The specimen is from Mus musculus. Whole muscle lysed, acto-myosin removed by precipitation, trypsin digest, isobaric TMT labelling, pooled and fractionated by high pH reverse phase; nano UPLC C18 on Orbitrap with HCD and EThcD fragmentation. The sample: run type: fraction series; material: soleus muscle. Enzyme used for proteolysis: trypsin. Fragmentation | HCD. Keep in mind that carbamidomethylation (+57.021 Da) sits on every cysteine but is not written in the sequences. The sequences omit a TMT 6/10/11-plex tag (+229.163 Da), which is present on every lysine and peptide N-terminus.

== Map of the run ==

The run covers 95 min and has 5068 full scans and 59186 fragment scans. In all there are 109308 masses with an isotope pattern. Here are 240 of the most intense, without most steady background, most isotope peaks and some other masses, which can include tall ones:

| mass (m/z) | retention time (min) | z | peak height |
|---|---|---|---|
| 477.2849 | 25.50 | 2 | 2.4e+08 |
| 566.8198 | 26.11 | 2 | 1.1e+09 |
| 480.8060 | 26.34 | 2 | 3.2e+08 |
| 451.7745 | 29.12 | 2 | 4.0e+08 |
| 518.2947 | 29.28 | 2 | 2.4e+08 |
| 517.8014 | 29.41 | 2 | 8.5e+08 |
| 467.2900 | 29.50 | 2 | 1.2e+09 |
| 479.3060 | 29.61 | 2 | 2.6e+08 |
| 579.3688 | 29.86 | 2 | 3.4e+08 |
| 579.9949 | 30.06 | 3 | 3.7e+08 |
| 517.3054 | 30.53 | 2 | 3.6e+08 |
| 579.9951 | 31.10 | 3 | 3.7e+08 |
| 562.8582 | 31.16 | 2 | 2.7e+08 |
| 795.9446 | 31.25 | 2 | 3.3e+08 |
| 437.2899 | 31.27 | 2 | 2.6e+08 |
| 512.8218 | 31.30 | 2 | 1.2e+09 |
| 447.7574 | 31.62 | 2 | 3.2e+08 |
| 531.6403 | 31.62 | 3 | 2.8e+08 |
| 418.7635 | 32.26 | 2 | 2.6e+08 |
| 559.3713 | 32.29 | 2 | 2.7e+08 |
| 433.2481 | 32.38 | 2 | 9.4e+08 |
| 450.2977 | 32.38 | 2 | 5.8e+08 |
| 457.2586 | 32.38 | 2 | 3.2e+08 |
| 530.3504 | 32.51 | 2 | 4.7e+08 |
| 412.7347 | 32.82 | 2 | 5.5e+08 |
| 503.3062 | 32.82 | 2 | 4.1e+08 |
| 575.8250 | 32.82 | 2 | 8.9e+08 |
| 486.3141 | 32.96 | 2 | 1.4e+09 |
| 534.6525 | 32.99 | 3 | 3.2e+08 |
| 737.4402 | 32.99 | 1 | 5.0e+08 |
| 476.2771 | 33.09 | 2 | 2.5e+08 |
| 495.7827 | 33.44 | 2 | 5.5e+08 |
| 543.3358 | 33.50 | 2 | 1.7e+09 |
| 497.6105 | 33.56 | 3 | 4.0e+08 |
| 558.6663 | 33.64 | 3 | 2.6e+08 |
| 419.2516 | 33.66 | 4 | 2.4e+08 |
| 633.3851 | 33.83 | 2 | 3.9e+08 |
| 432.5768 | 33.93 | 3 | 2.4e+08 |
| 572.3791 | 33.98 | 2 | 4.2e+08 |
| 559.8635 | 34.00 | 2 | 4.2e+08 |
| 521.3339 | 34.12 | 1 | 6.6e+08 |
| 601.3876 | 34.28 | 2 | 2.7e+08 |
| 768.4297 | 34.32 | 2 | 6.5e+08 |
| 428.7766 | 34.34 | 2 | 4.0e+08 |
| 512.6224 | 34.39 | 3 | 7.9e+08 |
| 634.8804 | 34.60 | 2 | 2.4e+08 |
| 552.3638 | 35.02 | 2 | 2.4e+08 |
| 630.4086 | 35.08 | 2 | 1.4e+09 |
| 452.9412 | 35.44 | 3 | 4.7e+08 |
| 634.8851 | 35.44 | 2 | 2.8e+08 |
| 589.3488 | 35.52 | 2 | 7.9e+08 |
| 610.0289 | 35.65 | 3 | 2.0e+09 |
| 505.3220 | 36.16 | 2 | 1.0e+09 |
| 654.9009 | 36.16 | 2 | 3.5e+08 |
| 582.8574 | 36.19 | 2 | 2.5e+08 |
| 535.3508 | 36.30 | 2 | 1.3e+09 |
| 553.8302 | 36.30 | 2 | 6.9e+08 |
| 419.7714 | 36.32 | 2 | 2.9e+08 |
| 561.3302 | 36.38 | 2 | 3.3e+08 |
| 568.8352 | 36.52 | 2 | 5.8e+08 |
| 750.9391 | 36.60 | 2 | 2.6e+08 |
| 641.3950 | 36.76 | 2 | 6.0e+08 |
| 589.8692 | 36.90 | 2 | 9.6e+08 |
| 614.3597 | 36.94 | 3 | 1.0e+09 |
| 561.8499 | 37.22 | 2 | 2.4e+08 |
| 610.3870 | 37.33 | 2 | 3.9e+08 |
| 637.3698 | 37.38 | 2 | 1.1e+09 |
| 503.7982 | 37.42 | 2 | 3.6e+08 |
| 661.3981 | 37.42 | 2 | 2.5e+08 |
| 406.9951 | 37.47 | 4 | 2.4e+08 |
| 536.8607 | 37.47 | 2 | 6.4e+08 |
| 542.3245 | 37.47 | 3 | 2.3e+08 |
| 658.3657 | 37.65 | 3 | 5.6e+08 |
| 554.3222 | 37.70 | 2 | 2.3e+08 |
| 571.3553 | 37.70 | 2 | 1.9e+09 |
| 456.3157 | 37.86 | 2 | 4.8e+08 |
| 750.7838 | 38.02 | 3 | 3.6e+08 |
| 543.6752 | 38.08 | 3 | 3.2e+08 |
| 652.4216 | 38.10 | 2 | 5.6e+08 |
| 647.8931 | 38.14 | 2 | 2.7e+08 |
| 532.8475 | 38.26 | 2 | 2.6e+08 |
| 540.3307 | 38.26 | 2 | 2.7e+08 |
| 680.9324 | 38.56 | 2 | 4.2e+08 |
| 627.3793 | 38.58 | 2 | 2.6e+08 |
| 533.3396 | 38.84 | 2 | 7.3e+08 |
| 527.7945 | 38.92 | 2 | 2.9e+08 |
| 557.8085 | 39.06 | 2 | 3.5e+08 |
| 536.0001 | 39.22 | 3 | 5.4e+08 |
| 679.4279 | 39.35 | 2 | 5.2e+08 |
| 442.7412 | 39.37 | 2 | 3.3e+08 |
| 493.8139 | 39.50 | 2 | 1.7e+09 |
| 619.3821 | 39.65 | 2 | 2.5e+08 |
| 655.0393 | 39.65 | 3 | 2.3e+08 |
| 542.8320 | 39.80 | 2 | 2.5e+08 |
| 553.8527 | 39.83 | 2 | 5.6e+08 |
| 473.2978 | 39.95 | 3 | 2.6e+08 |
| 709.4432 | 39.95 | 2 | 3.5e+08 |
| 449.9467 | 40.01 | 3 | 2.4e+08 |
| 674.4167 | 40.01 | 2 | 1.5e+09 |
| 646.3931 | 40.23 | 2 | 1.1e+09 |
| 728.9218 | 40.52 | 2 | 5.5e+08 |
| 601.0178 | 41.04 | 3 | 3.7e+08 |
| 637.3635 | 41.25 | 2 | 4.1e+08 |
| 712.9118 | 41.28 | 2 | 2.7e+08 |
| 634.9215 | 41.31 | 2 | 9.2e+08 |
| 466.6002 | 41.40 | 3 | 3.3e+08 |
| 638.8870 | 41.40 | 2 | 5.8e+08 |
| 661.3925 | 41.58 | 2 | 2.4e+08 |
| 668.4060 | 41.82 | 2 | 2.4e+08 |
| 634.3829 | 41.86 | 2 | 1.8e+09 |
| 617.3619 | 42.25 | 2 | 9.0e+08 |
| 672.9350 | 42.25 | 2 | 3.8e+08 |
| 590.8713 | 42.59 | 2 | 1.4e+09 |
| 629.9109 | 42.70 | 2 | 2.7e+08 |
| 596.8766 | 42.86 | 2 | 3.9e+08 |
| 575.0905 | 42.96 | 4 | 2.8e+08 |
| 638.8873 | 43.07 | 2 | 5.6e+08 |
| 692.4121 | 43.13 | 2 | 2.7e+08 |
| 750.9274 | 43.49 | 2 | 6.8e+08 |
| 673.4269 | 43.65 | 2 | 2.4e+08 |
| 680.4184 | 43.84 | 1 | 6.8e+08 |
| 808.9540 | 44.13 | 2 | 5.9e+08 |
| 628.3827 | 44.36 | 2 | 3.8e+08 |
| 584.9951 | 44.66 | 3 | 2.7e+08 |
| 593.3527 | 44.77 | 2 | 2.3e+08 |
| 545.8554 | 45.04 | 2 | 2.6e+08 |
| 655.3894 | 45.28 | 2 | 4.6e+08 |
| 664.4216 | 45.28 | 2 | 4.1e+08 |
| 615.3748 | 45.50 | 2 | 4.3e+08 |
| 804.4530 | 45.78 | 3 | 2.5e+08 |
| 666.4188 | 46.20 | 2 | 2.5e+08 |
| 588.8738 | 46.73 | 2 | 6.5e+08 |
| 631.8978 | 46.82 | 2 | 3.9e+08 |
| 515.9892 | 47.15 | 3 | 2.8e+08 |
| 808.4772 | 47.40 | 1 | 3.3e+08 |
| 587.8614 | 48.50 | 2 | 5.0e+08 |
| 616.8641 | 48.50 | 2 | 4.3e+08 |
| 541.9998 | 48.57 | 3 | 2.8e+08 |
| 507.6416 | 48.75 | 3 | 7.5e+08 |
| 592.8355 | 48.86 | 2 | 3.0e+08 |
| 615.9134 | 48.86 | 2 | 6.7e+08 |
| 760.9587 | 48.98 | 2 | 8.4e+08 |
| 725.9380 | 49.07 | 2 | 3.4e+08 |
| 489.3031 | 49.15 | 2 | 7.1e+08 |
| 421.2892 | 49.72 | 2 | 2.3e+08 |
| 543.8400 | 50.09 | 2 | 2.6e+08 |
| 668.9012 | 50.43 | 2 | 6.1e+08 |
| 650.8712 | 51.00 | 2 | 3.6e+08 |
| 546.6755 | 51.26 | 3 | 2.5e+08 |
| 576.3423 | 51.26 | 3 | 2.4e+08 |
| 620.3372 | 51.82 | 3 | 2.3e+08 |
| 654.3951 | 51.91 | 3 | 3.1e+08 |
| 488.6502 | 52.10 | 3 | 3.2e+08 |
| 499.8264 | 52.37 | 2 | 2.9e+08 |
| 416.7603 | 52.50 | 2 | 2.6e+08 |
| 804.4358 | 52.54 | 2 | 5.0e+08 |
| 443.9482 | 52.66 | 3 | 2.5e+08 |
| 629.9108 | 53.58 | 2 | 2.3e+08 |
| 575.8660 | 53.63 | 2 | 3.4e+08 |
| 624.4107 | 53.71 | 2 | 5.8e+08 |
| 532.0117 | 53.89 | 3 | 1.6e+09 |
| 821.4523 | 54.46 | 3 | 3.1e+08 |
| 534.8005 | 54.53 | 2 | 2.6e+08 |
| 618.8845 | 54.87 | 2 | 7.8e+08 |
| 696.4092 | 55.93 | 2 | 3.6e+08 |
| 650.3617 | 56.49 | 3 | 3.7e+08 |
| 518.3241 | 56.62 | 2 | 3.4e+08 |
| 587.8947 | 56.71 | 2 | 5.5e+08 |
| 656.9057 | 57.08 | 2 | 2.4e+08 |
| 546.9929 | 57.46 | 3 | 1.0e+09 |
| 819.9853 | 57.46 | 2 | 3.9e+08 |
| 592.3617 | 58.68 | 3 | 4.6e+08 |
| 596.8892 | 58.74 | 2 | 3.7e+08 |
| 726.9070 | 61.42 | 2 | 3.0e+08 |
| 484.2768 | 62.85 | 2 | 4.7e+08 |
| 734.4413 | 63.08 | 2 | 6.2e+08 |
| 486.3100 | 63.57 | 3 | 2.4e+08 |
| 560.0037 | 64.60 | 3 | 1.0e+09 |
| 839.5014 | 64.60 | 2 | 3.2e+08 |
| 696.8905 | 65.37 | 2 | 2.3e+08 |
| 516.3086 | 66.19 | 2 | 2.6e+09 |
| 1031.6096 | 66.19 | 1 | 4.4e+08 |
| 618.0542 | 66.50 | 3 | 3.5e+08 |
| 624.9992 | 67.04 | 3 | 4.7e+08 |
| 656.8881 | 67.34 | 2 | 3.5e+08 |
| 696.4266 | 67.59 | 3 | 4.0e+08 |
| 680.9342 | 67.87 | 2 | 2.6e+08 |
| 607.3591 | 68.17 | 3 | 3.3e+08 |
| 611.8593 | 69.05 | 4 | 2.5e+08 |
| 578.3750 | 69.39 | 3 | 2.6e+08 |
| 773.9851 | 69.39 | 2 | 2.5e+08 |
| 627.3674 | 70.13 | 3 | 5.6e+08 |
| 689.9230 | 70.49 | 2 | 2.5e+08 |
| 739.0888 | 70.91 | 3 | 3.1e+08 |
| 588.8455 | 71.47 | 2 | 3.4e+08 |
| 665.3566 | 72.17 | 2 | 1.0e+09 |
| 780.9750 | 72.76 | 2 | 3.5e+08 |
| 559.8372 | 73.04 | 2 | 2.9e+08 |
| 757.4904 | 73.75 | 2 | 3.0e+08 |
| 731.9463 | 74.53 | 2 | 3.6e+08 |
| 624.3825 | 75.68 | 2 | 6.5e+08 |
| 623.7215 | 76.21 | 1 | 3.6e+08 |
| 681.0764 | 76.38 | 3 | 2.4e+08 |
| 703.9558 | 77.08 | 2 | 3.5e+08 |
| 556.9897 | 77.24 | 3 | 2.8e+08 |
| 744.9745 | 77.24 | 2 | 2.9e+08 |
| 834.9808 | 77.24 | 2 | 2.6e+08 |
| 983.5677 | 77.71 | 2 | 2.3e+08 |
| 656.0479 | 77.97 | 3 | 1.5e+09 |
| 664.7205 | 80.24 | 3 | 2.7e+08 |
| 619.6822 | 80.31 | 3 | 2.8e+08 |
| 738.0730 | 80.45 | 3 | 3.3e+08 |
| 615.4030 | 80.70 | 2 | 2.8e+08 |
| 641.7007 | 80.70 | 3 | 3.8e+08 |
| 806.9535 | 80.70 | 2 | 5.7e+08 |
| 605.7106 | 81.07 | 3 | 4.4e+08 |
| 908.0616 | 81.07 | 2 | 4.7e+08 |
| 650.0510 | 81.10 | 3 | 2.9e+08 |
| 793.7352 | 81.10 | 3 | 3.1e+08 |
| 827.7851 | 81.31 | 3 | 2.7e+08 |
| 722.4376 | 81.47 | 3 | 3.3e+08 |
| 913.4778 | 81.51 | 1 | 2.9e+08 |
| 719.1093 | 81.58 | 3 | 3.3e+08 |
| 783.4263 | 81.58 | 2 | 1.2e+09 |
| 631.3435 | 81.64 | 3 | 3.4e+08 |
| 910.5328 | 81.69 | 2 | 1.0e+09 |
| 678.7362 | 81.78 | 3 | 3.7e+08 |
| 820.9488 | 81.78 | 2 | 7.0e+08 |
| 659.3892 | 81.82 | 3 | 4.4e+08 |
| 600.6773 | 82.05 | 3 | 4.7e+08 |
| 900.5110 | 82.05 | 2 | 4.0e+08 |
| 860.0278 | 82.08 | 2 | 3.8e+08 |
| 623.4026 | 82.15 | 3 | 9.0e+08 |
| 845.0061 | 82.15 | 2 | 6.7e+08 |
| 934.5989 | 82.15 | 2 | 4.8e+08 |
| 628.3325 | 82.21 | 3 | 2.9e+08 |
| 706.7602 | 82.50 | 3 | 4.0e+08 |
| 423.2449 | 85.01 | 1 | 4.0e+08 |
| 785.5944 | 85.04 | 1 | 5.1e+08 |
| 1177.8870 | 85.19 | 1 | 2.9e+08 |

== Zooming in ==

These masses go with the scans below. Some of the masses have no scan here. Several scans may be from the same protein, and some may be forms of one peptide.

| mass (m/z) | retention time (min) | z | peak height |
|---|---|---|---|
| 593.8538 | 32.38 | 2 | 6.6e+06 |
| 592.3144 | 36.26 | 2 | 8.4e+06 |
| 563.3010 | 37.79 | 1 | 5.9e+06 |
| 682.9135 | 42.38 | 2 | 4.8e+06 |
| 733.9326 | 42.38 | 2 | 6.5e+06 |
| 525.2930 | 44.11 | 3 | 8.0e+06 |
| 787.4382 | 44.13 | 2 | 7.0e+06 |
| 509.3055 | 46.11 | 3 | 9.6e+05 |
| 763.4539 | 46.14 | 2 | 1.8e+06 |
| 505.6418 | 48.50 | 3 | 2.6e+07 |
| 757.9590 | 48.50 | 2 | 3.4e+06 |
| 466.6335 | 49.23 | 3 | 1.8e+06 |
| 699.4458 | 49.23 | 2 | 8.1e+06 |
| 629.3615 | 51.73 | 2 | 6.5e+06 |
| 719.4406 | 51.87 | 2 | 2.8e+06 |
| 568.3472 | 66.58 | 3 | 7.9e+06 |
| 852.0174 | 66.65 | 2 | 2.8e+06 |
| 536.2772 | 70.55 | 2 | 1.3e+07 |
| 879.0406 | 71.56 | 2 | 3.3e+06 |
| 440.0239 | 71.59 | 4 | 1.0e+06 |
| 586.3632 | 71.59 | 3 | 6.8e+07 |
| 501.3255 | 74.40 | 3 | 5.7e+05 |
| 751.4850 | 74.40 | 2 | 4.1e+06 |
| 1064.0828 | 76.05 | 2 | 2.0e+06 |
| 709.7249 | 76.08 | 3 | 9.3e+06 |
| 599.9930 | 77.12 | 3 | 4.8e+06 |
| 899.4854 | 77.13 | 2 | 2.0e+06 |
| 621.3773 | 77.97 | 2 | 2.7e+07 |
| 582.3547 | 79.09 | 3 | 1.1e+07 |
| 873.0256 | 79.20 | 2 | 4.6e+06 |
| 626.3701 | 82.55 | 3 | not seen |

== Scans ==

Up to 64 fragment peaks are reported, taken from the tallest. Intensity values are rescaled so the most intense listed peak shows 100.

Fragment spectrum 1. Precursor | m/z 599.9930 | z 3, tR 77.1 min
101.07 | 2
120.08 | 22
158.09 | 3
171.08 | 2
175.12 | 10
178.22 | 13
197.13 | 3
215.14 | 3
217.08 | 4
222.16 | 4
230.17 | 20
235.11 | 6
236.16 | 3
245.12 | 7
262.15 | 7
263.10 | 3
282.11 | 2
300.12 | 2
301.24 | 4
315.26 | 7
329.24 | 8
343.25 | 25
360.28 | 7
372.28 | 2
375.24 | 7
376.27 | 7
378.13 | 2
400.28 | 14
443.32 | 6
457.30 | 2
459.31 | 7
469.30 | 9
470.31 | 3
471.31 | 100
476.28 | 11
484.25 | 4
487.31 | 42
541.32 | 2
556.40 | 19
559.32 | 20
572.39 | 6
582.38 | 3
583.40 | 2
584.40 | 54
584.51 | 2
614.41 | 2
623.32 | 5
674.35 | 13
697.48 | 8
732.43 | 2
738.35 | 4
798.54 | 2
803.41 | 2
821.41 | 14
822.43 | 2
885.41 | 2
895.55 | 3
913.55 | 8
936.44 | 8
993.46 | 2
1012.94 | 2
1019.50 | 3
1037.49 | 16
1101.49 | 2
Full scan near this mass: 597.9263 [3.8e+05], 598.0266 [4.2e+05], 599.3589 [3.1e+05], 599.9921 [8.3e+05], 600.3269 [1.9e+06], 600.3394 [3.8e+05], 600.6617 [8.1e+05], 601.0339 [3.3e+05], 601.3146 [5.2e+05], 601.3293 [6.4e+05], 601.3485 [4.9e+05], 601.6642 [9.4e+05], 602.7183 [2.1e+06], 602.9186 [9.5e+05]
Candidate sequences:
* LQIITDFDM[+15.9949]TLSR, very strong, 99%
Annotation: 101.07: imm Q, 120.08: imm F, 158.09: y1-NH3, 175.12: y1, 197.13: int IT-H2O, 215.14: int IT, 217.08: int TD, 230.17: intact tag, 235.11: int DF-CO, 245.12: y2-NH3, 262.15: y2, 263.10: int DF, 315.26: a1, 343.25: b1, 375.24: y3, 378.13: int DFD, 443.32: a2, 471.31: b2, 476.28: y4, 556.40: a3, 559.32: y5-CH4SO, 584.40: b3, 623.32: y5, 674.35: y6-CH4SO, 697.48: b4, 738.35: y6, 798.54: b5, 821.41: y7-CH4SO, 885.41: y7, 895.55: b6-H2O, 913.55: b6, 936.44: y8-CH4SO, 1037.49: y9-CH4SO, 1101.49: y9

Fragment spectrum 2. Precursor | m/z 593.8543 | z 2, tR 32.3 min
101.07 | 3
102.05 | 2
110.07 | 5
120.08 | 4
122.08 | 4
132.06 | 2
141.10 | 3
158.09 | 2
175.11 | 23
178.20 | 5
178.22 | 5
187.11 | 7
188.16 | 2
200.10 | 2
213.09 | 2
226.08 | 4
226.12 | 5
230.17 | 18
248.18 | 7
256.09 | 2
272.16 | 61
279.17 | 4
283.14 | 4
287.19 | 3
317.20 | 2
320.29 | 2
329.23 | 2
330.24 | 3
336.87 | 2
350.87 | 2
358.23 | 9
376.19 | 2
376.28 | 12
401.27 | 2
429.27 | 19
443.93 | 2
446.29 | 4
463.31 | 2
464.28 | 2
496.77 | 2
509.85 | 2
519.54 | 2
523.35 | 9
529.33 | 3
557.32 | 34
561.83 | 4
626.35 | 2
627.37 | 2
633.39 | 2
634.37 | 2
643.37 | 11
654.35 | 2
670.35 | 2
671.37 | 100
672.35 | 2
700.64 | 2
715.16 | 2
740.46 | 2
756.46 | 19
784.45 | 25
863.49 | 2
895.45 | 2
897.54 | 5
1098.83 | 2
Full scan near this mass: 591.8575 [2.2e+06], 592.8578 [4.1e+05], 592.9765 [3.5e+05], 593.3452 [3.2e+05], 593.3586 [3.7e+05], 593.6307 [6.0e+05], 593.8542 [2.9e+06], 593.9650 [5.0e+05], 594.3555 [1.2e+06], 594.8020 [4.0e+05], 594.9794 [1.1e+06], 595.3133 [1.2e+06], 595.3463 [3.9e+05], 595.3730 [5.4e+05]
Candidate sequences:
* QAQNIVTLA, strong, 85%
Annotation: 101.07: imm Q, 200.10: int AQ, 230.17: intact tag, 330.24: a1, 358.23: b1, 401.27: a2, 429.27: b2, 529.33: a3, 557.32: b3, 643.37: a4, 671.37: b4, 756.46: a5, 784.45: b5

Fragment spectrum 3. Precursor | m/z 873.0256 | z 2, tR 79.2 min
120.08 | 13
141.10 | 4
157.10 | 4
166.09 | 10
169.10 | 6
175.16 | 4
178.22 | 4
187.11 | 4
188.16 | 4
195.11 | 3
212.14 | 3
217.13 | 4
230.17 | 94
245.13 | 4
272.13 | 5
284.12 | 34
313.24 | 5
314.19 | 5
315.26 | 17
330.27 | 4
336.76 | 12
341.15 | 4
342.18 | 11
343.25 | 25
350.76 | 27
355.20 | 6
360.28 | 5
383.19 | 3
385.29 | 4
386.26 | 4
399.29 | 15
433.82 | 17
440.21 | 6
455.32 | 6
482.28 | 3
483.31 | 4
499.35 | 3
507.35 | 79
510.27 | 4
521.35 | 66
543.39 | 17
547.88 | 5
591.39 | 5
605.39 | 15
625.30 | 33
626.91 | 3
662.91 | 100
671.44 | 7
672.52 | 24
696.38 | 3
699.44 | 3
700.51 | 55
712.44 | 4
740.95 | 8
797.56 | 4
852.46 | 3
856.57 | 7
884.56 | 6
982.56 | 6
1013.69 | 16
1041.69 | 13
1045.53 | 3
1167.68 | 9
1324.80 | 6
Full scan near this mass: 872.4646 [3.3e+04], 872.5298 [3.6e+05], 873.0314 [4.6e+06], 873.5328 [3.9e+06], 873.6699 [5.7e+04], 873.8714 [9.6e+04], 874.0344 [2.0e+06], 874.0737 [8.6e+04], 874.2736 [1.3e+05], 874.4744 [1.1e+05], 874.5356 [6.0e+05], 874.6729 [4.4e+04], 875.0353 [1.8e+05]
Candidate sequences:
* LKPPFPADVGVF, very strong, 99%
Annotation: 120.08: imm F, 166.09: y1, 230.17: intact tag, 272.13: int DVG, 284.12: int PAD, 315.26: a1, 342.18: int PPF, 343.25: b1, 383.19: int PADV, 440.21: int PADVG, 510.27: int PPFPA, 605.39: b7(2+), 625.30: int PPFPAD, 662.91: b8(2+), 672.52: a2, 699.44: int KPPF, 700.51: b2, 712.44: b9(2+), 740.95: b10(2+), 797.56: b3, 1013.69: a5, 1041.69: b5, 1045.53: y10, 1324.80: b8

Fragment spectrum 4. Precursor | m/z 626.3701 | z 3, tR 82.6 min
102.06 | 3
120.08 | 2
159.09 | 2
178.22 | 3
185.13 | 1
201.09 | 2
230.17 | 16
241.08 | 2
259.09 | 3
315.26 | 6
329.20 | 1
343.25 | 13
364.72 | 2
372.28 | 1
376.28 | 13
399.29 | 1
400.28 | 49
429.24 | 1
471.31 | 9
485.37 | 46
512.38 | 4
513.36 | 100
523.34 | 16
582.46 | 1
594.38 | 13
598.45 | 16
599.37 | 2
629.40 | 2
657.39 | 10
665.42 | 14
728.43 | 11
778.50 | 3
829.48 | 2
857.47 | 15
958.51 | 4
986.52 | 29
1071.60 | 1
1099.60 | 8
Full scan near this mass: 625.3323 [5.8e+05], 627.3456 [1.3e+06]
Candidate sequences:
* IQWAEELIAAFK, very strong, 99%
Annotation: 102.06: imm E, 120.08: imm F, 159.09: imm W, 230.17: intact tag, 315.26: a1, 343.25: b1, 376.28: y1, 471.31: b2, 523.34: y2, 594.38: y3, 629.40: a3, 657.39: b3, 665.42: y4, 728.43: b4, 778.50: y5, 829.48: a5, 857.47: b5, 958.51: a6, 986.52: b6, 1071.60: a7, 1099.60: b7

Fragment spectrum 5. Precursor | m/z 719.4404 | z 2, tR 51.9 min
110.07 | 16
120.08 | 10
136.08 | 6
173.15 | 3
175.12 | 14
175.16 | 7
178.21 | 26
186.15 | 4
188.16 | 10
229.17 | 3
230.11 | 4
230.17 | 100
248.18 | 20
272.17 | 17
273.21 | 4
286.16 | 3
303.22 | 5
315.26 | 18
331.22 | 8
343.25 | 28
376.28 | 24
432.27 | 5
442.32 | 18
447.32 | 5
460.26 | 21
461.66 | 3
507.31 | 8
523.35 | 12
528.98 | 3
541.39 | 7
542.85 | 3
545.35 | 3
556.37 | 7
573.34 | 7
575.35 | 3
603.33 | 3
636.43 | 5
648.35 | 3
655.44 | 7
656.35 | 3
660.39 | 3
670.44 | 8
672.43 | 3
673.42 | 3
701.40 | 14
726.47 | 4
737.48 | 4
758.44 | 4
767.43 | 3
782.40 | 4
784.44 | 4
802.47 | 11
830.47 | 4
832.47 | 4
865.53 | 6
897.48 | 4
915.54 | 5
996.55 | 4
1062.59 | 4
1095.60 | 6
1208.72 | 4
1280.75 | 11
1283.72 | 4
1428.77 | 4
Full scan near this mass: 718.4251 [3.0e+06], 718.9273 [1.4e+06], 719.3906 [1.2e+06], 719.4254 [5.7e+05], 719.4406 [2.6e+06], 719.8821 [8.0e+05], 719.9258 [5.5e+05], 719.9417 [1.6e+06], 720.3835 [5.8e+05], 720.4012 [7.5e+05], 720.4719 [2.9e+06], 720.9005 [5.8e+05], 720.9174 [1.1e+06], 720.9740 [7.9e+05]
Candidate sequences:
* TEIQTIFK, very strong, 99%
Annotation: 120.08: imm F, 230.17: intact tag, 303.22: a1, 331.22: b1, 376.28: y1, 432.27: a2, 460.26: b2, 523.35: y2, 545.35: a3, 573.34: b3, 636.43: y3, 701.40: b4, 737.48: y4, 784.44: b5-H2O, 802.47: b5, 865.53: y5, 915.54: b6, 1062.59: b7

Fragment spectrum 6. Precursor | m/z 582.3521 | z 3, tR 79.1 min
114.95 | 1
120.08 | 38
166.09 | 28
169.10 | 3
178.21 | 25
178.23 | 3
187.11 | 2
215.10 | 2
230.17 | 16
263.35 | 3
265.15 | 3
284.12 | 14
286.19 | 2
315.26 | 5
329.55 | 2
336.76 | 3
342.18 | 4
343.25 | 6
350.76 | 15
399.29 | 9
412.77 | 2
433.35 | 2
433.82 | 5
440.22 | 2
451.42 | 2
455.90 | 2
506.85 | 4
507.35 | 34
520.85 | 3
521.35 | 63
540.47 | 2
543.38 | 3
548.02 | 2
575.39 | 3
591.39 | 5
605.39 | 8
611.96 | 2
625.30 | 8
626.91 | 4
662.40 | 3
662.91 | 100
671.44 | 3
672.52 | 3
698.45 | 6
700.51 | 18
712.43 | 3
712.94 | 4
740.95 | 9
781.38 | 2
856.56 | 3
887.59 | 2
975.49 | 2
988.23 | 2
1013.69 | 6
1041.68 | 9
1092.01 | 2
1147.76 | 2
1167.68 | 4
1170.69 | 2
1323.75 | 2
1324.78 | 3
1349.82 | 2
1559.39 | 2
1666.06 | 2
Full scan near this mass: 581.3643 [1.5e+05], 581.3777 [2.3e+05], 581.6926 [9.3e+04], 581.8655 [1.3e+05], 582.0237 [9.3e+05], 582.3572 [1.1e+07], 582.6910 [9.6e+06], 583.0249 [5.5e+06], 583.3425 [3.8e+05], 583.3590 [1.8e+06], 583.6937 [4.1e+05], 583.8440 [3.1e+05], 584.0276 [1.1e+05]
Same neutral mass as scan 3, in a different charge state and at about the same time. Shared peaks include that scan's b1, b2, b5, b7(2+), b8(2+), b9(2+), b10(2+) and y1.
Candidate sequences:
* LKPPFPADVGVF, very strong, 99%
Annotation: 120.08: imm F, 166.09: y1, 169.10: int PA, 187.11: int DV-CO, 215.10: int DV, 230.17: intact tag, 265.15: y2, 284.12: int PAD, 315.26: a1, 342.18: int PPF, 343.25: b1, 350.76: b2(2+), 399.29: b3(2+), 521.35: b5(2+), 605.39: b7(2+), 625.30: int PPFPAD, 662.91: b8(2+), 672.52: a2, 700.51: b2, 712.43: b9(2+), 712.94: b9(2+) 13C, 740.95: b10(2+), 1013.69: a5, 1041.68: b5

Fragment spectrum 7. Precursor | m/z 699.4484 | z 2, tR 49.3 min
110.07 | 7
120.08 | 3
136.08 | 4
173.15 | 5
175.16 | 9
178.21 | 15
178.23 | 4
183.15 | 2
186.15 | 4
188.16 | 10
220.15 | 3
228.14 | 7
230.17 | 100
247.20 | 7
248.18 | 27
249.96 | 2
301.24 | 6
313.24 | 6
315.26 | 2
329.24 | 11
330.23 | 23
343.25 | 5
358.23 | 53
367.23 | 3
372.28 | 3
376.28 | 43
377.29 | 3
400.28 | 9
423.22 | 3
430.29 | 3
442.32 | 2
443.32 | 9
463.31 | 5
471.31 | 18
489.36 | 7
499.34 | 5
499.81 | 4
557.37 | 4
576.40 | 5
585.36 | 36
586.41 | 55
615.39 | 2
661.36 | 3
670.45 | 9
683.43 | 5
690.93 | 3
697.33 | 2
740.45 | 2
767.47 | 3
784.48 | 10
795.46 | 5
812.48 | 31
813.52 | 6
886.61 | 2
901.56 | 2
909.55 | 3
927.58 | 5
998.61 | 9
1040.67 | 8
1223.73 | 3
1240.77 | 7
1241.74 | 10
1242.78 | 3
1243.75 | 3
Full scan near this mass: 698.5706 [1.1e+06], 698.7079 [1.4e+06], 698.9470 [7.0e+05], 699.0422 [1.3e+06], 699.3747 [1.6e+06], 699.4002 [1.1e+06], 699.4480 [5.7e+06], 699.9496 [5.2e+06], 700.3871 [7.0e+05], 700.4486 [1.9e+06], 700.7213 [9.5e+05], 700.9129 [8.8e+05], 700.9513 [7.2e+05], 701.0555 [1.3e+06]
Candidate sequences:
* QINLNPLK, very strong, 99%
Annotation: 228.14: int IN, 230.17: intact tag, 330.23: a1, 358.23: b1, 376.28: y1, 443.32: a2, 471.31: b2, 489.36: y2, 557.37: a3, 585.36: b3, 586.41: y3, 683.43: y4-NH3, 690.93: precursor-NH3(2+), 784.48: a5, 795.46: b5-NH3, 812.48: b5, 927.58: y6, 1040.67: y7

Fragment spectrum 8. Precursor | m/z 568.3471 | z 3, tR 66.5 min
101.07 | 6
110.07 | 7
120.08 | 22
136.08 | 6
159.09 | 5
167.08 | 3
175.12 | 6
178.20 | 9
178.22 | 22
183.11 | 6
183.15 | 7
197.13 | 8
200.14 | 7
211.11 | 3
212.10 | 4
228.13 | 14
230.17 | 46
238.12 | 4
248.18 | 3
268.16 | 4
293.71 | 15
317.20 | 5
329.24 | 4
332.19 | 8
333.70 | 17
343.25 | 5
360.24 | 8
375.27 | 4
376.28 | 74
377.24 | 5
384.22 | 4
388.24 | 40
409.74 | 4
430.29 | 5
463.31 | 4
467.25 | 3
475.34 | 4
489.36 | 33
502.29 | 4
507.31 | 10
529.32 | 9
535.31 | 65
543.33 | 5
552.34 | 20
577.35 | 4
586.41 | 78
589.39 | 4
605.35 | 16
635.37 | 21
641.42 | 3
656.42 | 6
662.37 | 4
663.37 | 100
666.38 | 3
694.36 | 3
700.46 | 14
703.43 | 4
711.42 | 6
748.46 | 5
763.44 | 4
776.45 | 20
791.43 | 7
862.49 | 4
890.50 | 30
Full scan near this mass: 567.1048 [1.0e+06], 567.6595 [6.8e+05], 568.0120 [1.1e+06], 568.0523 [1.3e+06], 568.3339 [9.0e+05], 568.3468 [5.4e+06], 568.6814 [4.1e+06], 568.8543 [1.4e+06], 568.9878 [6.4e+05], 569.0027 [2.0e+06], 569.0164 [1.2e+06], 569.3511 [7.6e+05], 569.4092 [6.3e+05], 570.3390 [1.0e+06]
Against scan 7, this peptide measures about 305.14 Da heavier. The peaks in common include that scan's y1, y2 and y3. Moved by the same mass: that scan's b1 to 663.37 (b4 here), b2 to 776.45 (b5 here), b3 to 890.50 (b6 here).
Candidate sequences:
* SAFQINLNPLK, very strong, 99%
Annotation: 101.07: imm Q, 120.08: imm F, 200.14: int IN-CO, 212.10: int NP, 228.13: int IN, 230.17: intact tag, 293.71: y3(2+), 317.20: b1, 360.24: a2, 376.28: y1, 388.24: b2, 489.36: y2, 507.31: a3, 535.31: b3, 586.41: y3, 635.37: a4, 663.37: b4, 700.46: y4, 748.46: a5, 776.45: b5, 890.50: b6

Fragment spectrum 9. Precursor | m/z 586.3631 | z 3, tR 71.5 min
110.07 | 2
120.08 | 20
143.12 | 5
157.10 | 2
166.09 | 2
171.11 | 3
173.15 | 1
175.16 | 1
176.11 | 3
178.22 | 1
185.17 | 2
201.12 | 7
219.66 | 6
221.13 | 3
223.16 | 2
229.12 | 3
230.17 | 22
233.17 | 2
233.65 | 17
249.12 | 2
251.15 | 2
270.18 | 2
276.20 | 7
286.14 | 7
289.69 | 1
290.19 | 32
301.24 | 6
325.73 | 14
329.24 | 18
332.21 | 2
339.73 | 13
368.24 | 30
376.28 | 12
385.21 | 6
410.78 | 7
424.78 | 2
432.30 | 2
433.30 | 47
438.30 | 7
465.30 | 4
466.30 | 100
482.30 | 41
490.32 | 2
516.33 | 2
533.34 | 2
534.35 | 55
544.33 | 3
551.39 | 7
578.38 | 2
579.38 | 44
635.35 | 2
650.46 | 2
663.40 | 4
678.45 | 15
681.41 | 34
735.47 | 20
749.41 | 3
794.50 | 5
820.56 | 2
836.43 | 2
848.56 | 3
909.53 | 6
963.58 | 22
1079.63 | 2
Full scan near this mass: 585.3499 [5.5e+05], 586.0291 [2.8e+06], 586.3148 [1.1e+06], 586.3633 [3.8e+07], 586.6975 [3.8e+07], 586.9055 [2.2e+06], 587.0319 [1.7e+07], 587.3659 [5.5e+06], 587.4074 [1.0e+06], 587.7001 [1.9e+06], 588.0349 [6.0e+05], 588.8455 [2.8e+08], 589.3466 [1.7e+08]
Candidate sequences:
* VHLVGIDIFTGK, very strong, 99%
Annotation: 110.07: imm H, 120.08: imm F, 143.12: int GI-CO, 157.10: int VG, 171.11: int GI, 201.12: int ID-CO, 221.13: int FT-CO, 223.16: int HL-CO, 229.12: int ID, 230.17: intact tag, 233.65: b2(2+), 249.12: int FT, 251.15: int HL, 270.18: int LVG, 286.14: int GID, 290.19: b3(2+), 301.24: a1, 329.24: b1, 332.21: y4-H2O(2+), 339.73: b4(2+), 368.24: b5(2+), 376.28: y1, 385.21: int VGID, 424.78: b6(2+), 433.30: y2, 438.30: a2, 466.30: b2, 482.30: b7(2+), 516.33: y3-H2O, 534.35: y3, 551.39: a3, 579.38: b3, 650.46: a4, 663.40: y4-H2O, 678.45: b4, 681.41: y4, 735.47: b5, 794.50: y5, 820.56: a6, 848.56: b6, 909.53: y6, 963.58: b7, 1079.63: y8

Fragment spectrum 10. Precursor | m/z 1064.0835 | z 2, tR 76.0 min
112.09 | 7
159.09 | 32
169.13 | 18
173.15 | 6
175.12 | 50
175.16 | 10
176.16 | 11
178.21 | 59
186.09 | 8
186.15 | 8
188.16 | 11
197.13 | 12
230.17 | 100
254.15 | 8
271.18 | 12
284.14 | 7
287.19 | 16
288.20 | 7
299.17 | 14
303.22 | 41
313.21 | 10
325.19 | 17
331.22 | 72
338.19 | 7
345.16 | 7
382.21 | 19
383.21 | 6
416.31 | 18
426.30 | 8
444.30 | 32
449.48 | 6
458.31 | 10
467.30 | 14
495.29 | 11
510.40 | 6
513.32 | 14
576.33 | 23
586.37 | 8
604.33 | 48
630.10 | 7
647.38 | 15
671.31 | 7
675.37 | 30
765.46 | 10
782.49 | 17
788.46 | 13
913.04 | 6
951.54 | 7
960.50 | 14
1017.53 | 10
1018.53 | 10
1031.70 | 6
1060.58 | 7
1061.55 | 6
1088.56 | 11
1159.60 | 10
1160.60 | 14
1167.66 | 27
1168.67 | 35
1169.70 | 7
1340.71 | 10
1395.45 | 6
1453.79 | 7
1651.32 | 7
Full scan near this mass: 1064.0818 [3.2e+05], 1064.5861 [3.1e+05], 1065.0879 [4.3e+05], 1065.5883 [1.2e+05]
Candidate sequences:
* TICALGDGAAWPVQGLIR, very strong, 99%
Annotation: 112.09: imm R-NH3, 159.09: imm W, 169.13: int PV-CO, 175.12: y1, 186.09: int QG, 197.13: int PV, 230.17: intact tag, 271.18: y2-NH3, 284.14: int WP, 288.20: y2, 299.17: int QGL, 303.22: a1, 325.19: int PVQ, 331.22: b1, 345.16: int ICA, 382.21: int PVQG, 383.21: int WPV, 416.31: a2, 426.30: b2-H2O, 444.30: b2, 458.31: y4, 495.29: int PVQGL, 576.33: a3, 586.37: y5, 604.33: b3, 647.38: a4, 675.37: b4, 765.46: y7-NH3, 782.49: y7, 788.46: b5, 951.54: y8-NH3, 960.50: b7, 1017.53: b8, 1018.53: b8 13C, 1088.56: b9, 1159.60: b10, 1167.66: y11, 1168.67: y11 13C

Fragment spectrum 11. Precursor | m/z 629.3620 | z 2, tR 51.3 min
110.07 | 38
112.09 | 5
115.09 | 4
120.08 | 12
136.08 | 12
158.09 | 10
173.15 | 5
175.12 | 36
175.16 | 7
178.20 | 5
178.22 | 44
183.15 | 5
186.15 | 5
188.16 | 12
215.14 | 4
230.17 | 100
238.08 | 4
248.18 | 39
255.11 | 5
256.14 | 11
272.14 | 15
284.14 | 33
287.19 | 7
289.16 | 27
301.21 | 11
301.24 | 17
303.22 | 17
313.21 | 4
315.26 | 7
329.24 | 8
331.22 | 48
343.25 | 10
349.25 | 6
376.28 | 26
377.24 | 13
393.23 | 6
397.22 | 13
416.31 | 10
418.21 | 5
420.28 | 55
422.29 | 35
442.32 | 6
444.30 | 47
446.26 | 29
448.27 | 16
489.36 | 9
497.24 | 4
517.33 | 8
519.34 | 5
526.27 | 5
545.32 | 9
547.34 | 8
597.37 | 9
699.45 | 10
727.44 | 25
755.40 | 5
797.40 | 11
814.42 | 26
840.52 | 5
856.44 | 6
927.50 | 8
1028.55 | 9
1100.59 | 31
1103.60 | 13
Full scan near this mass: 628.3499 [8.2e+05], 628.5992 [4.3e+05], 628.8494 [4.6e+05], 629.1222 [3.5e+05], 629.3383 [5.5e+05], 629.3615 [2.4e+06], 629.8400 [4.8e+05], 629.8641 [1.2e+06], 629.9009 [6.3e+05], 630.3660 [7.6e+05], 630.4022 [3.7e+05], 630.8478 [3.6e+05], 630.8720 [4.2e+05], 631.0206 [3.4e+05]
Candidate sequences:
* TIPWLENR, very strong, 99%
Annotation: 112.09: imm R-NH3, 158.09: y1-NH3, 175.12: y1, 230.17: intact tag, 272.14: y2-NH3, 289.16: y2, 303.22: a1, 331.22: b1, 397.22: int IPW, 416.31: a2, 418.21: y3, 444.30: b2, 526.27: int PWLE, 727.44: b4, 797.40: y6-NH3, 814.42: y6, 840.52: b5, 927.50: y7

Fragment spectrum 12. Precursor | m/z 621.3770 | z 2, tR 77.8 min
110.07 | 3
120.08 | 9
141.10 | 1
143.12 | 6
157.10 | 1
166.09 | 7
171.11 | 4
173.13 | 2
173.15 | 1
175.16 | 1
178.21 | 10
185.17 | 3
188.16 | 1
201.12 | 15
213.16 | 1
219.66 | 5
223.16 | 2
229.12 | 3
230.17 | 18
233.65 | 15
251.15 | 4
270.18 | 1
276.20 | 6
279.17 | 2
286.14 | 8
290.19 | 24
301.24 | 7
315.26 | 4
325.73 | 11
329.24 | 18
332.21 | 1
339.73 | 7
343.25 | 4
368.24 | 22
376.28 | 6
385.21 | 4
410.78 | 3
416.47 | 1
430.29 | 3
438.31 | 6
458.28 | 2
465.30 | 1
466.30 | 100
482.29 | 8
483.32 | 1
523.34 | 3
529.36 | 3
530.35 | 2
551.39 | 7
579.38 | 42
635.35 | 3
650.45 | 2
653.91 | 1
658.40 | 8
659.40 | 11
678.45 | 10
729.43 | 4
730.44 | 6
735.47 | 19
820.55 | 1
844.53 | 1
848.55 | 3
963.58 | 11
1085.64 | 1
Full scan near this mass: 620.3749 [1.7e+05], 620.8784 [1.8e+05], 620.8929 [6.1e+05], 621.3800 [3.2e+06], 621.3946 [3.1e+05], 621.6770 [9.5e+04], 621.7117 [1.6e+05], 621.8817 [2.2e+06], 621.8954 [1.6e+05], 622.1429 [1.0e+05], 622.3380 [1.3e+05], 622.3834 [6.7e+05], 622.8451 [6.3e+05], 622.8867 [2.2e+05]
Relative to scan 9, the neutral mass is about 515.33 Da lighter. Recurring here: scan 9's b3, b4, b4(2+), b5, b5(2+), b6, b7 and b7(2+). Moved by the same mass: that scan's y4 to 166.09 (y1 here), y5 to 279.17 (y2 here).
Candidate sequences:
* VHLVGIDIF, very strong, 99%
Annotation: 110.07: imm H, 120.08: imm F, 143.12: int GI-CO, 157.10: int VG, 166.09: y1, 171.11: int GI, 185.17: int LV-CO, 201.12: int ID-CO, 213.16: int LV, 223.16: int HL-CO, 229.12: int ID, 230.17: intact tag, 251.15: int HL, 270.18: int LVG, 279.17: y2, 286.14: int GID, 301.24: a1, 329.24: b1, 339.73: b4(2+), 368.24: b5(2+), 385.21: int VGID, 438.31: a2, 466.30: b2, 482.29: b7(2+), 551.39: a3, 579.38: b3, 650.45: a4, 678.45: b4, 735.47: b5, 848.55: b6, 963.58: b7

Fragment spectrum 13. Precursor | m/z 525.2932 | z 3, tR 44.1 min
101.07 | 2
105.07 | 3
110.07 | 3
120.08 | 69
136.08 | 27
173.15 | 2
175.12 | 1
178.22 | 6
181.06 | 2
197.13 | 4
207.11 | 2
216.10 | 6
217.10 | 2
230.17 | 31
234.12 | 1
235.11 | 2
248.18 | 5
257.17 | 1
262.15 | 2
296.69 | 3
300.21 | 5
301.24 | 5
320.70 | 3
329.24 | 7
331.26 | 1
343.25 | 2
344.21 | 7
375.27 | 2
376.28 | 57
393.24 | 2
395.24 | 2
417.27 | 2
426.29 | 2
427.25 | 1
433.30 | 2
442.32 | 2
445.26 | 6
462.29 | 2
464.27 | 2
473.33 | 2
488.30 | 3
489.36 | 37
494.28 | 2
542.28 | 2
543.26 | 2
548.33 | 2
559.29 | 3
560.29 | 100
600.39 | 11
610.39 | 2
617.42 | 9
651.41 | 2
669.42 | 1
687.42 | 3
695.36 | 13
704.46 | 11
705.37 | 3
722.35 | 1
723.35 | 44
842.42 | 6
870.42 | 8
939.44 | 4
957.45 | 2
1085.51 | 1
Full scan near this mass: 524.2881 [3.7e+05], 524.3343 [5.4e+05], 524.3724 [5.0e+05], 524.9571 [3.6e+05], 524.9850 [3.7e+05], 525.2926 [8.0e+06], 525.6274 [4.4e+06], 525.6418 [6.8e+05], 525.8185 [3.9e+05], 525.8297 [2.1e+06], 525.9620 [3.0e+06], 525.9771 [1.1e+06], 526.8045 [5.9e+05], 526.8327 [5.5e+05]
Candidate sequences:
* NTDYFSQLK, very strong, 99%
Annotation: 101.07: imm Q, 120.08: imm F, 136.08: imm Y, 207.11: int FS-CO, 216.10: int SQ, 217.10: int FS-H2O, 230.17: intact tag, 235.11: int FS, 344.21: b1, 376.28: y1, 417.27: a2, 427.25: b2-H2O, 445.26: b2, 489.36: y2, 542.28: b3-H2O, 543.26: b3-NH3, 560.29: b3, 600.39: y3-NH3, 617.42: y3, 687.42: y4-NH3, 695.36: a4, 704.46: y4, 723.35: b4, 842.42: a5, 870.42: b5, 939.44: b6-H2O, 957.45: b6, 1085.51: b7

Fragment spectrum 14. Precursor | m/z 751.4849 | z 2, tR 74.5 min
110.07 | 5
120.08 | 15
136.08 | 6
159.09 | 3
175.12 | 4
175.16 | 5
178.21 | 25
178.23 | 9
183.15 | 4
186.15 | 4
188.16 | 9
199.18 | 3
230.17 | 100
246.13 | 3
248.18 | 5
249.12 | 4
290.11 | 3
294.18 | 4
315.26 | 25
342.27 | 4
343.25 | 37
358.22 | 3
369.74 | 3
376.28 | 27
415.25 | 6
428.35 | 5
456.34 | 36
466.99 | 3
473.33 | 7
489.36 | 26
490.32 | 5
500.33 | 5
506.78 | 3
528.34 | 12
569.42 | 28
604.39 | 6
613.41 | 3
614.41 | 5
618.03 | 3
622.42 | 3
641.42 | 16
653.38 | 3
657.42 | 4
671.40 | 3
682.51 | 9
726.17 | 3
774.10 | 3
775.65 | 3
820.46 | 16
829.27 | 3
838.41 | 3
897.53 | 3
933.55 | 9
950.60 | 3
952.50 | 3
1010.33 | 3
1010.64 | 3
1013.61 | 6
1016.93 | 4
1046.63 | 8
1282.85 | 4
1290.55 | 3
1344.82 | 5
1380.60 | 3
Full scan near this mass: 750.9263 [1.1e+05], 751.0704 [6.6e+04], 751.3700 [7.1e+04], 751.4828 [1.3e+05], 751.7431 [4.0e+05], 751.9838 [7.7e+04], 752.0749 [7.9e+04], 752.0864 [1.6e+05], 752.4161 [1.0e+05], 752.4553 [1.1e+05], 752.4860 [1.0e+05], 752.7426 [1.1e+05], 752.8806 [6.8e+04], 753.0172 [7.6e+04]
Candidate sequences:
* ILLISEDLK, very strong, 99%
Annotation: 230.17: intact tag, 315.26: a1, 343.25: b1, 376.28: y1, 428.35: a2, 456.34: b2, 489.36: y2, 569.42: b3, 604.39: y3, 682.51: b4, 820.46: y5, 933.55: y6, 1013.61: b7, 1046.63: y7

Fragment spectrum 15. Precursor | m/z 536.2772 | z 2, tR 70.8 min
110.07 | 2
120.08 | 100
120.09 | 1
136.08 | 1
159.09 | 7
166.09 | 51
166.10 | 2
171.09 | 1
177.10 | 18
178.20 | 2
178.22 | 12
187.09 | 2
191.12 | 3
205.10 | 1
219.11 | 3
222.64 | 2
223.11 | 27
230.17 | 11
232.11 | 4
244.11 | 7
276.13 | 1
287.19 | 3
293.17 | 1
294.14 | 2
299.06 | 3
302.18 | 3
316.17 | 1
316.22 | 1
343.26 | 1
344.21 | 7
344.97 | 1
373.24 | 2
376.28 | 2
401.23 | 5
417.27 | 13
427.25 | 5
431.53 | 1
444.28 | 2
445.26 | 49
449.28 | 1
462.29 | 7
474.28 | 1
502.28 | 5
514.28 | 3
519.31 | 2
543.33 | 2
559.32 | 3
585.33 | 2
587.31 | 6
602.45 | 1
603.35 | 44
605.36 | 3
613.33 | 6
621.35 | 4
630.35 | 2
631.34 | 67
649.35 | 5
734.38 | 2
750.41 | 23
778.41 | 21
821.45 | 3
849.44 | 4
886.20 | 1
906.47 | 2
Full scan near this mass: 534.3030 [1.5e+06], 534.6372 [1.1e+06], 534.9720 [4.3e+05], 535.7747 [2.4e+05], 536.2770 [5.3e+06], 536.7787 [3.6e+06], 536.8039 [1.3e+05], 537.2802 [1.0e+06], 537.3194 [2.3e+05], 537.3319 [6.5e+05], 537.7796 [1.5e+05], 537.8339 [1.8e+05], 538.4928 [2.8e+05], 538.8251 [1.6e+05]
Candidate sequences:
* GGTWFAGF, very strong, 99%
Annotation: 120.08: imm F, 159.09: imm W, 166.09: y1, 191.12: int FA-CO, 205.10: y2-H2O, 219.11: int FA, 223.11: y2, 230.17: intact tag, 276.13: y3-H2O, 287.19: b1, 294.14: y3, 316.22: a2, 344.21: b2, 417.27: a3, 427.25: b3-H2O, 445.26: b3, 603.35: a4, 613.33: b4-H2O, 631.34: b4, 750.41: a5, 778.41: b5, 821.45: a6, 849.44: b6, 906.47: b7

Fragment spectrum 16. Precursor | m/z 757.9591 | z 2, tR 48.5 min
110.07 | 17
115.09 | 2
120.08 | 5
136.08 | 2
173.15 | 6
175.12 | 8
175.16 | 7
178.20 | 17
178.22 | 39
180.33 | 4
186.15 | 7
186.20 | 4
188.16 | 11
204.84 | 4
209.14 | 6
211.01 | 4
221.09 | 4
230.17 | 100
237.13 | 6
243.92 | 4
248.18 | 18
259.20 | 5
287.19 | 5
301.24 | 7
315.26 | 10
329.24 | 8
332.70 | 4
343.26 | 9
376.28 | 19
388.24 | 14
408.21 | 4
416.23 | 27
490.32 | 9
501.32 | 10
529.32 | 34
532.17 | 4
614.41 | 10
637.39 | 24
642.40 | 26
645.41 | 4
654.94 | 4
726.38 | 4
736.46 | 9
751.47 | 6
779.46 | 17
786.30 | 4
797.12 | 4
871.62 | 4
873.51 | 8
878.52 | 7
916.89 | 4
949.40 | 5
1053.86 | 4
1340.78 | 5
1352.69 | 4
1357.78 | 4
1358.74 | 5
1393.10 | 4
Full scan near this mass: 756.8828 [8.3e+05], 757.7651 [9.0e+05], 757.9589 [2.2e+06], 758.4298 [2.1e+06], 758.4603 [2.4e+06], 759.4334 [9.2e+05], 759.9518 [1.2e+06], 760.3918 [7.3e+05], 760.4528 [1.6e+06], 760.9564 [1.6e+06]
Candidate sequences:
* GELIHVFNK, very strong, 99%
Annotation: 110.07: imm H, 120.08: imm F, 230.17: intact tag, 259.20: a1, 287.19: b1, 376.28: y1, 388.24: a2, 416.23: b2, 490.32: y2, 501.32: a3, 529.32: b3, 637.39: y3, 642.40: b4, 736.46: y4, 751.47: a5, 779.46: b5, 873.51: y5, 878.52: b6

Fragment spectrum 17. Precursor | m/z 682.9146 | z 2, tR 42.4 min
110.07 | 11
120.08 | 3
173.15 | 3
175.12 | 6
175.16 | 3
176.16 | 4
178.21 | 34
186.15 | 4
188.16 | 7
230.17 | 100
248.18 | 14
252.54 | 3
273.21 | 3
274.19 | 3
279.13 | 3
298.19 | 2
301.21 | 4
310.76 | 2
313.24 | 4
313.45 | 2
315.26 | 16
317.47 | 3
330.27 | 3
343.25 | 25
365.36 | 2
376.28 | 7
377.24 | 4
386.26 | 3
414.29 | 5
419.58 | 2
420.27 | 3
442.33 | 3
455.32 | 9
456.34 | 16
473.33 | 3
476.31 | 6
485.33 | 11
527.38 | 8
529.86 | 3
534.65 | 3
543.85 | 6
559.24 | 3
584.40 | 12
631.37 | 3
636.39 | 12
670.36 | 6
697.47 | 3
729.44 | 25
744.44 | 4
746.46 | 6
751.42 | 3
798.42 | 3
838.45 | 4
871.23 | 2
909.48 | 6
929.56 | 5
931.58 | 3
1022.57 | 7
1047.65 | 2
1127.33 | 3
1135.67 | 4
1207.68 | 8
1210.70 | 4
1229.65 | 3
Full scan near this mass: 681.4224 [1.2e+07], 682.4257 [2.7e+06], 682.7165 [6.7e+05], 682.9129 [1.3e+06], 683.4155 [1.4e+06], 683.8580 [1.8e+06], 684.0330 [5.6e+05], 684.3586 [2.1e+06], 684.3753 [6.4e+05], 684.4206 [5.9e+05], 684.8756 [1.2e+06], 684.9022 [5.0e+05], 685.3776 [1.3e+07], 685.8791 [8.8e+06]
Candidate sequences:
* ILASDKPY, very strong, 99%
Annotation: 230.17: intact tag, 279.13: y2, 315.26: a1, 343.25: b1, 456.34: b2, 527.38: b3, 543.85: b6(2+), 636.39: y3, 729.44: b5, 751.42: y4, 838.45: y5, 909.48: y6, 1022.57: y7

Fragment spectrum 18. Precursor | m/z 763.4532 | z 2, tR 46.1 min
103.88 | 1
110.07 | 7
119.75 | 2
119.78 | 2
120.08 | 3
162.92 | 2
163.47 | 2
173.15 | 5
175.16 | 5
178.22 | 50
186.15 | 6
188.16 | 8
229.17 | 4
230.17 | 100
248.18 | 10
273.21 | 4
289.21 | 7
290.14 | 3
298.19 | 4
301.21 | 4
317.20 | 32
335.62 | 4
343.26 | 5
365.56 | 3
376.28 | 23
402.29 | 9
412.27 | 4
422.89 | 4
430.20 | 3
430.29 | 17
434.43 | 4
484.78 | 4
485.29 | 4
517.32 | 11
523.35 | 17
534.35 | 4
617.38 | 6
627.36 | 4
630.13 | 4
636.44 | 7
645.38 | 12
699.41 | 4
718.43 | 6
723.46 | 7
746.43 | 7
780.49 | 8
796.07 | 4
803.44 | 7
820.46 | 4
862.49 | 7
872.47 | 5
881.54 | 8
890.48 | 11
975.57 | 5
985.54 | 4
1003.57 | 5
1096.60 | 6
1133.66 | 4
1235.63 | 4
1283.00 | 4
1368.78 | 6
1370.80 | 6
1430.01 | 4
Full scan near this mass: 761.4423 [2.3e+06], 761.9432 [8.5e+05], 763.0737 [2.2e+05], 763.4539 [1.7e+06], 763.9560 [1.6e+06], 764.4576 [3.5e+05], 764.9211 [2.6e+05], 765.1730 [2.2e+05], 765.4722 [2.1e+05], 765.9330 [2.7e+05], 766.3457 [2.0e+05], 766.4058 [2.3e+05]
Candidate sequences:
* LSTTNSGLFK, strong, 90%
* LSTNTSGLFK, very weak, 5%
Annotation under the best match: 120.08: imm F, 230.17: intact tag, 290.14: int STT, 343.26: b1, 376.28: y1, 402.29: a2, 412.27: b2-H2O, 430.29: b2, 523.35: y2, 636.44: y3, 718.43: a5, 746.43: b5, 780.49: y5, 862.49: a7, 872.47: b7-H2O, 890.48: b7, 975.57: a8, 985.54: b8-H2O, 1003.57: b8, 1096.60: y8

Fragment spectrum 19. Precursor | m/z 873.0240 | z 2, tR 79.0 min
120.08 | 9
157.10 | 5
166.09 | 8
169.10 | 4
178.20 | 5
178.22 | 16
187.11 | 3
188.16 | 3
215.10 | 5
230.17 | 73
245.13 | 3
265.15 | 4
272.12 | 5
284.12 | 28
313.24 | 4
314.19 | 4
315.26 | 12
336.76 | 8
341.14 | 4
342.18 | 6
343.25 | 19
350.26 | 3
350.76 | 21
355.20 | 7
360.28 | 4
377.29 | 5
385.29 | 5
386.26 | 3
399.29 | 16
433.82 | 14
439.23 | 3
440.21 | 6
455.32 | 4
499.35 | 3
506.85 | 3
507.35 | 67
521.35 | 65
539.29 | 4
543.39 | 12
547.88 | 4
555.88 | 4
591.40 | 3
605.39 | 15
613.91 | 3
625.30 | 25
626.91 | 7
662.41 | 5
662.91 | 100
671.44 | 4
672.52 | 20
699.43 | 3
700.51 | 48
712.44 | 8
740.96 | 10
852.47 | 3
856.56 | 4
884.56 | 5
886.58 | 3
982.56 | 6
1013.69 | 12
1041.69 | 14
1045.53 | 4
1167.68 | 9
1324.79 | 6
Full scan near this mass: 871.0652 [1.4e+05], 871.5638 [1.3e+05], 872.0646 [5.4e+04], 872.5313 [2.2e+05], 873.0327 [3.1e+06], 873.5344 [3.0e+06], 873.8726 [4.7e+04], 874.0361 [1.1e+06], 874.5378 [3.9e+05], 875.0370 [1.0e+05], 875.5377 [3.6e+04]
Same neutral mass as scan 6, at another charge and at about the same time. Shared peaks include scan 6's b2, b5, b7(2+), b8(2+), b9(2+), b10(2+), y1 and y2.
Candidate sequences:
* LKPPFPADVGVF, very strong, 99%
Annotation: 120.08: imm F, 166.09: y1, 230.17: intact tag, 265.15: y2, 272.12: int DVG, 284.12: int PAD, 315.26: a1, 342.18: int PPF, 343.25: b1, 440.21: int PADVG, 605.39: b7(2+), 625.30: int PPFPAD, 662.91: b8(2+), 672.52: a2, 700.51: b2, 712.44: b9(2+), 740.96: b10(2+), 1013.69: a5, 1041.69: b5, 1045.53: y10, 1324.79: b8

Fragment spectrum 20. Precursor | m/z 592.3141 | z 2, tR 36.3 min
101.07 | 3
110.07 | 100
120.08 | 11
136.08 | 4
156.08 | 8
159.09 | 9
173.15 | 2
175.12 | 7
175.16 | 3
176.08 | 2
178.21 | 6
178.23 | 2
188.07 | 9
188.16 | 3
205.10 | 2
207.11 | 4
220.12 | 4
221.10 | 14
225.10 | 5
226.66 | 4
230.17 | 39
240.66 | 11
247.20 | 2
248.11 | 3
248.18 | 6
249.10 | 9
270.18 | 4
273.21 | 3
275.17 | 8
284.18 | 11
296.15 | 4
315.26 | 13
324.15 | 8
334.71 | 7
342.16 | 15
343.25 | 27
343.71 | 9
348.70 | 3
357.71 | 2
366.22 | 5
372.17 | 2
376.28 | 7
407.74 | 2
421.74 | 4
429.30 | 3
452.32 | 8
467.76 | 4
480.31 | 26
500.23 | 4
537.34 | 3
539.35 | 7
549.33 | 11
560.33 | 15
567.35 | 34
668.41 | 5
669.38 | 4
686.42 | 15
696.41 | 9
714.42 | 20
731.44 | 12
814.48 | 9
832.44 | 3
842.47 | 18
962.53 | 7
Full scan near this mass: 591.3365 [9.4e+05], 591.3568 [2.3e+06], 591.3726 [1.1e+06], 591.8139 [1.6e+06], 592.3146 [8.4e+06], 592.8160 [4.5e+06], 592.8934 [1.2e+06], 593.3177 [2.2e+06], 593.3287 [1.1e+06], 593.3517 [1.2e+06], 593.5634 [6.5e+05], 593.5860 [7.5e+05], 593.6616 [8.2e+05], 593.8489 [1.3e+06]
Candidate sequences:
* LHSFQHW, very strong, 98%
Annotation: 101.07: imm Q, 110.07: imm H, 120.08: imm F, 159.09: imm W, 205.10: y1, 225.10: int HS, 230.17: intact tag, 315.26: a1, 324.15: y2-H2O, 342.16: y2, 343.25: b1, 348.70: b4-H2O(2+), 357.71: b4(2+), 372.17: int HSF, 421.74: b5(2+), 452.32: a2, 480.31: b2, 500.23: int HSFQ, 539.35: a3, 549.33: b3-H2O, 567.35: b3, 686.42: a4, 696.41: b4-H2O, 714.42: b4, 814.48: a5, 842.47: b5

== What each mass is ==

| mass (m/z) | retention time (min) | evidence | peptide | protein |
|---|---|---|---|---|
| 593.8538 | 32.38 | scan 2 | QAQNIVTLA | Clybl |
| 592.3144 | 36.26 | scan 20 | LHSFQHW | Mtatp6 |
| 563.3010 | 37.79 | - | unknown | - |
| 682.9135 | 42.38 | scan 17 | ILASDKPY | Actn2 |
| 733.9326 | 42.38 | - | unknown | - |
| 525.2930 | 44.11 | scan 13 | NTDYFSQLK | Nt5c3a |
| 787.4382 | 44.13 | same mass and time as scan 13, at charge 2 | NTDYFSQLK | Nt5c3a |
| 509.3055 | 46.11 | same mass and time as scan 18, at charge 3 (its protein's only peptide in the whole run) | LSTTNSGLFK | Cabs1 (rests on one peptide) |
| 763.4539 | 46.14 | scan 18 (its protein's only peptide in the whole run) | LSTTNSGLFK | Cabs1 (rests on one peptide) |
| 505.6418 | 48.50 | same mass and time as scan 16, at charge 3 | GELIHVFNK | Nt5c3a |
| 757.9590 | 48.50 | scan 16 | GELIHVFNK | Nt5c3a |
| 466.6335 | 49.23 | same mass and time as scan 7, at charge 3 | QINLNPLK | Sypl1 |
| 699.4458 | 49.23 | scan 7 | QINLNPLK | Sypl1 |
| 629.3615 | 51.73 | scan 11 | TIPWLENR | Actn2 (or a close relative) |
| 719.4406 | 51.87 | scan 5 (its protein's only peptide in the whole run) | TEIQTIFK | Arfgap2 (rests on one peptide) |
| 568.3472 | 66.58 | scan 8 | SAFQINLNPLK | Sypl1 |
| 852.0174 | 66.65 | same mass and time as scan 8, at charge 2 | SAFQINLNPLK | Sypl1 |
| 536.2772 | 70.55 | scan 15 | GGTWFAGF | Ndufv1 |
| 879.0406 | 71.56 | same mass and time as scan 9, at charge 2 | VHLVGIDIFTGK | Eif5a (or a close relative) |
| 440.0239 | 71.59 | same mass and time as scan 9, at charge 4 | VHLVGIDIFTGK | Eif5a (or a close relative) |
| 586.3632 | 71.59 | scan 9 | VHLVGIDIFTGK | Eif5a (or a close relative) |
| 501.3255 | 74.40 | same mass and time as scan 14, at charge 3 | ILLISEDLK | Ppid |
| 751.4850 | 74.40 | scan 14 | ILLISEDLK | Ppid |
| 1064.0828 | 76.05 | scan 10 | TICALGDGAAWPVQGLIR | Ndufv1 |
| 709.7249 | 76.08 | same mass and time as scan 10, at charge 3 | TICALGDGAAWPVQGLIR | Ndufv1 |
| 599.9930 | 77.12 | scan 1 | LQIITDFDM[+15.9949]TLSR | Nt5c3a |
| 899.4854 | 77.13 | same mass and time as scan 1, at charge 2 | LQIITDFDM[+15.9949]TLSR | Nt5c3a |
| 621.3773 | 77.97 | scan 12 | VHLVGIDIF | Eif5a (or a close relative) |
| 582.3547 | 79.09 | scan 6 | LKPPFPADVGVF | Ndufv1 |
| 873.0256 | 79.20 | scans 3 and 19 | LKPPFPADVGVF | Ndufv1 |
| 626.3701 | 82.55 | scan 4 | IQWAEELIAAFK | Clybl |

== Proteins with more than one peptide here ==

- Scans 1, 13 and 16: 3 peptides of Cytosolic 5'-nucleotidase 3A (Nt5c3a, Q9D020). These scans cover residues 78-90, 239-247 and 254-262 of its 331 residues.
- Scans 2 and 4: 2 peptides of Citramalyl-CoA lyase, mitochondrial (Clybl, Q8R4N0). These scans cover residues 289-300 and 324-332 of its 338 residues.
- Scans 3, 6, 10, 15 and 19: 3 peptides of NADH dehydrogenase [ubiquinone] flavoprotein 1, mitochondrial (Ndufv1, Q91YT0). These scans cover residues 225-236, 258-265 and 423-440 of its 464 residues.
- Scans 7 and 8: 2 peptides of Synaptophysin-like protein 1 (Sypl1, O09117). These scans cover residues 20-30 of its 261 residues.
- Scans 9 and 12: 2 peptides of Eukaryotic translation initiation factor 5A-1 (Eif5a, P63242). These scans cover residues 56-67 of its 154 residues. Each could also come from a close relative.
- Scans 11 and 17: 2 peptides of Alpha-actinin-2 (Actn2, Q9JI91). These scans cover residues 300-307 and 837-844 of its 894 residues. 1 of the peptides could also come from a close relative.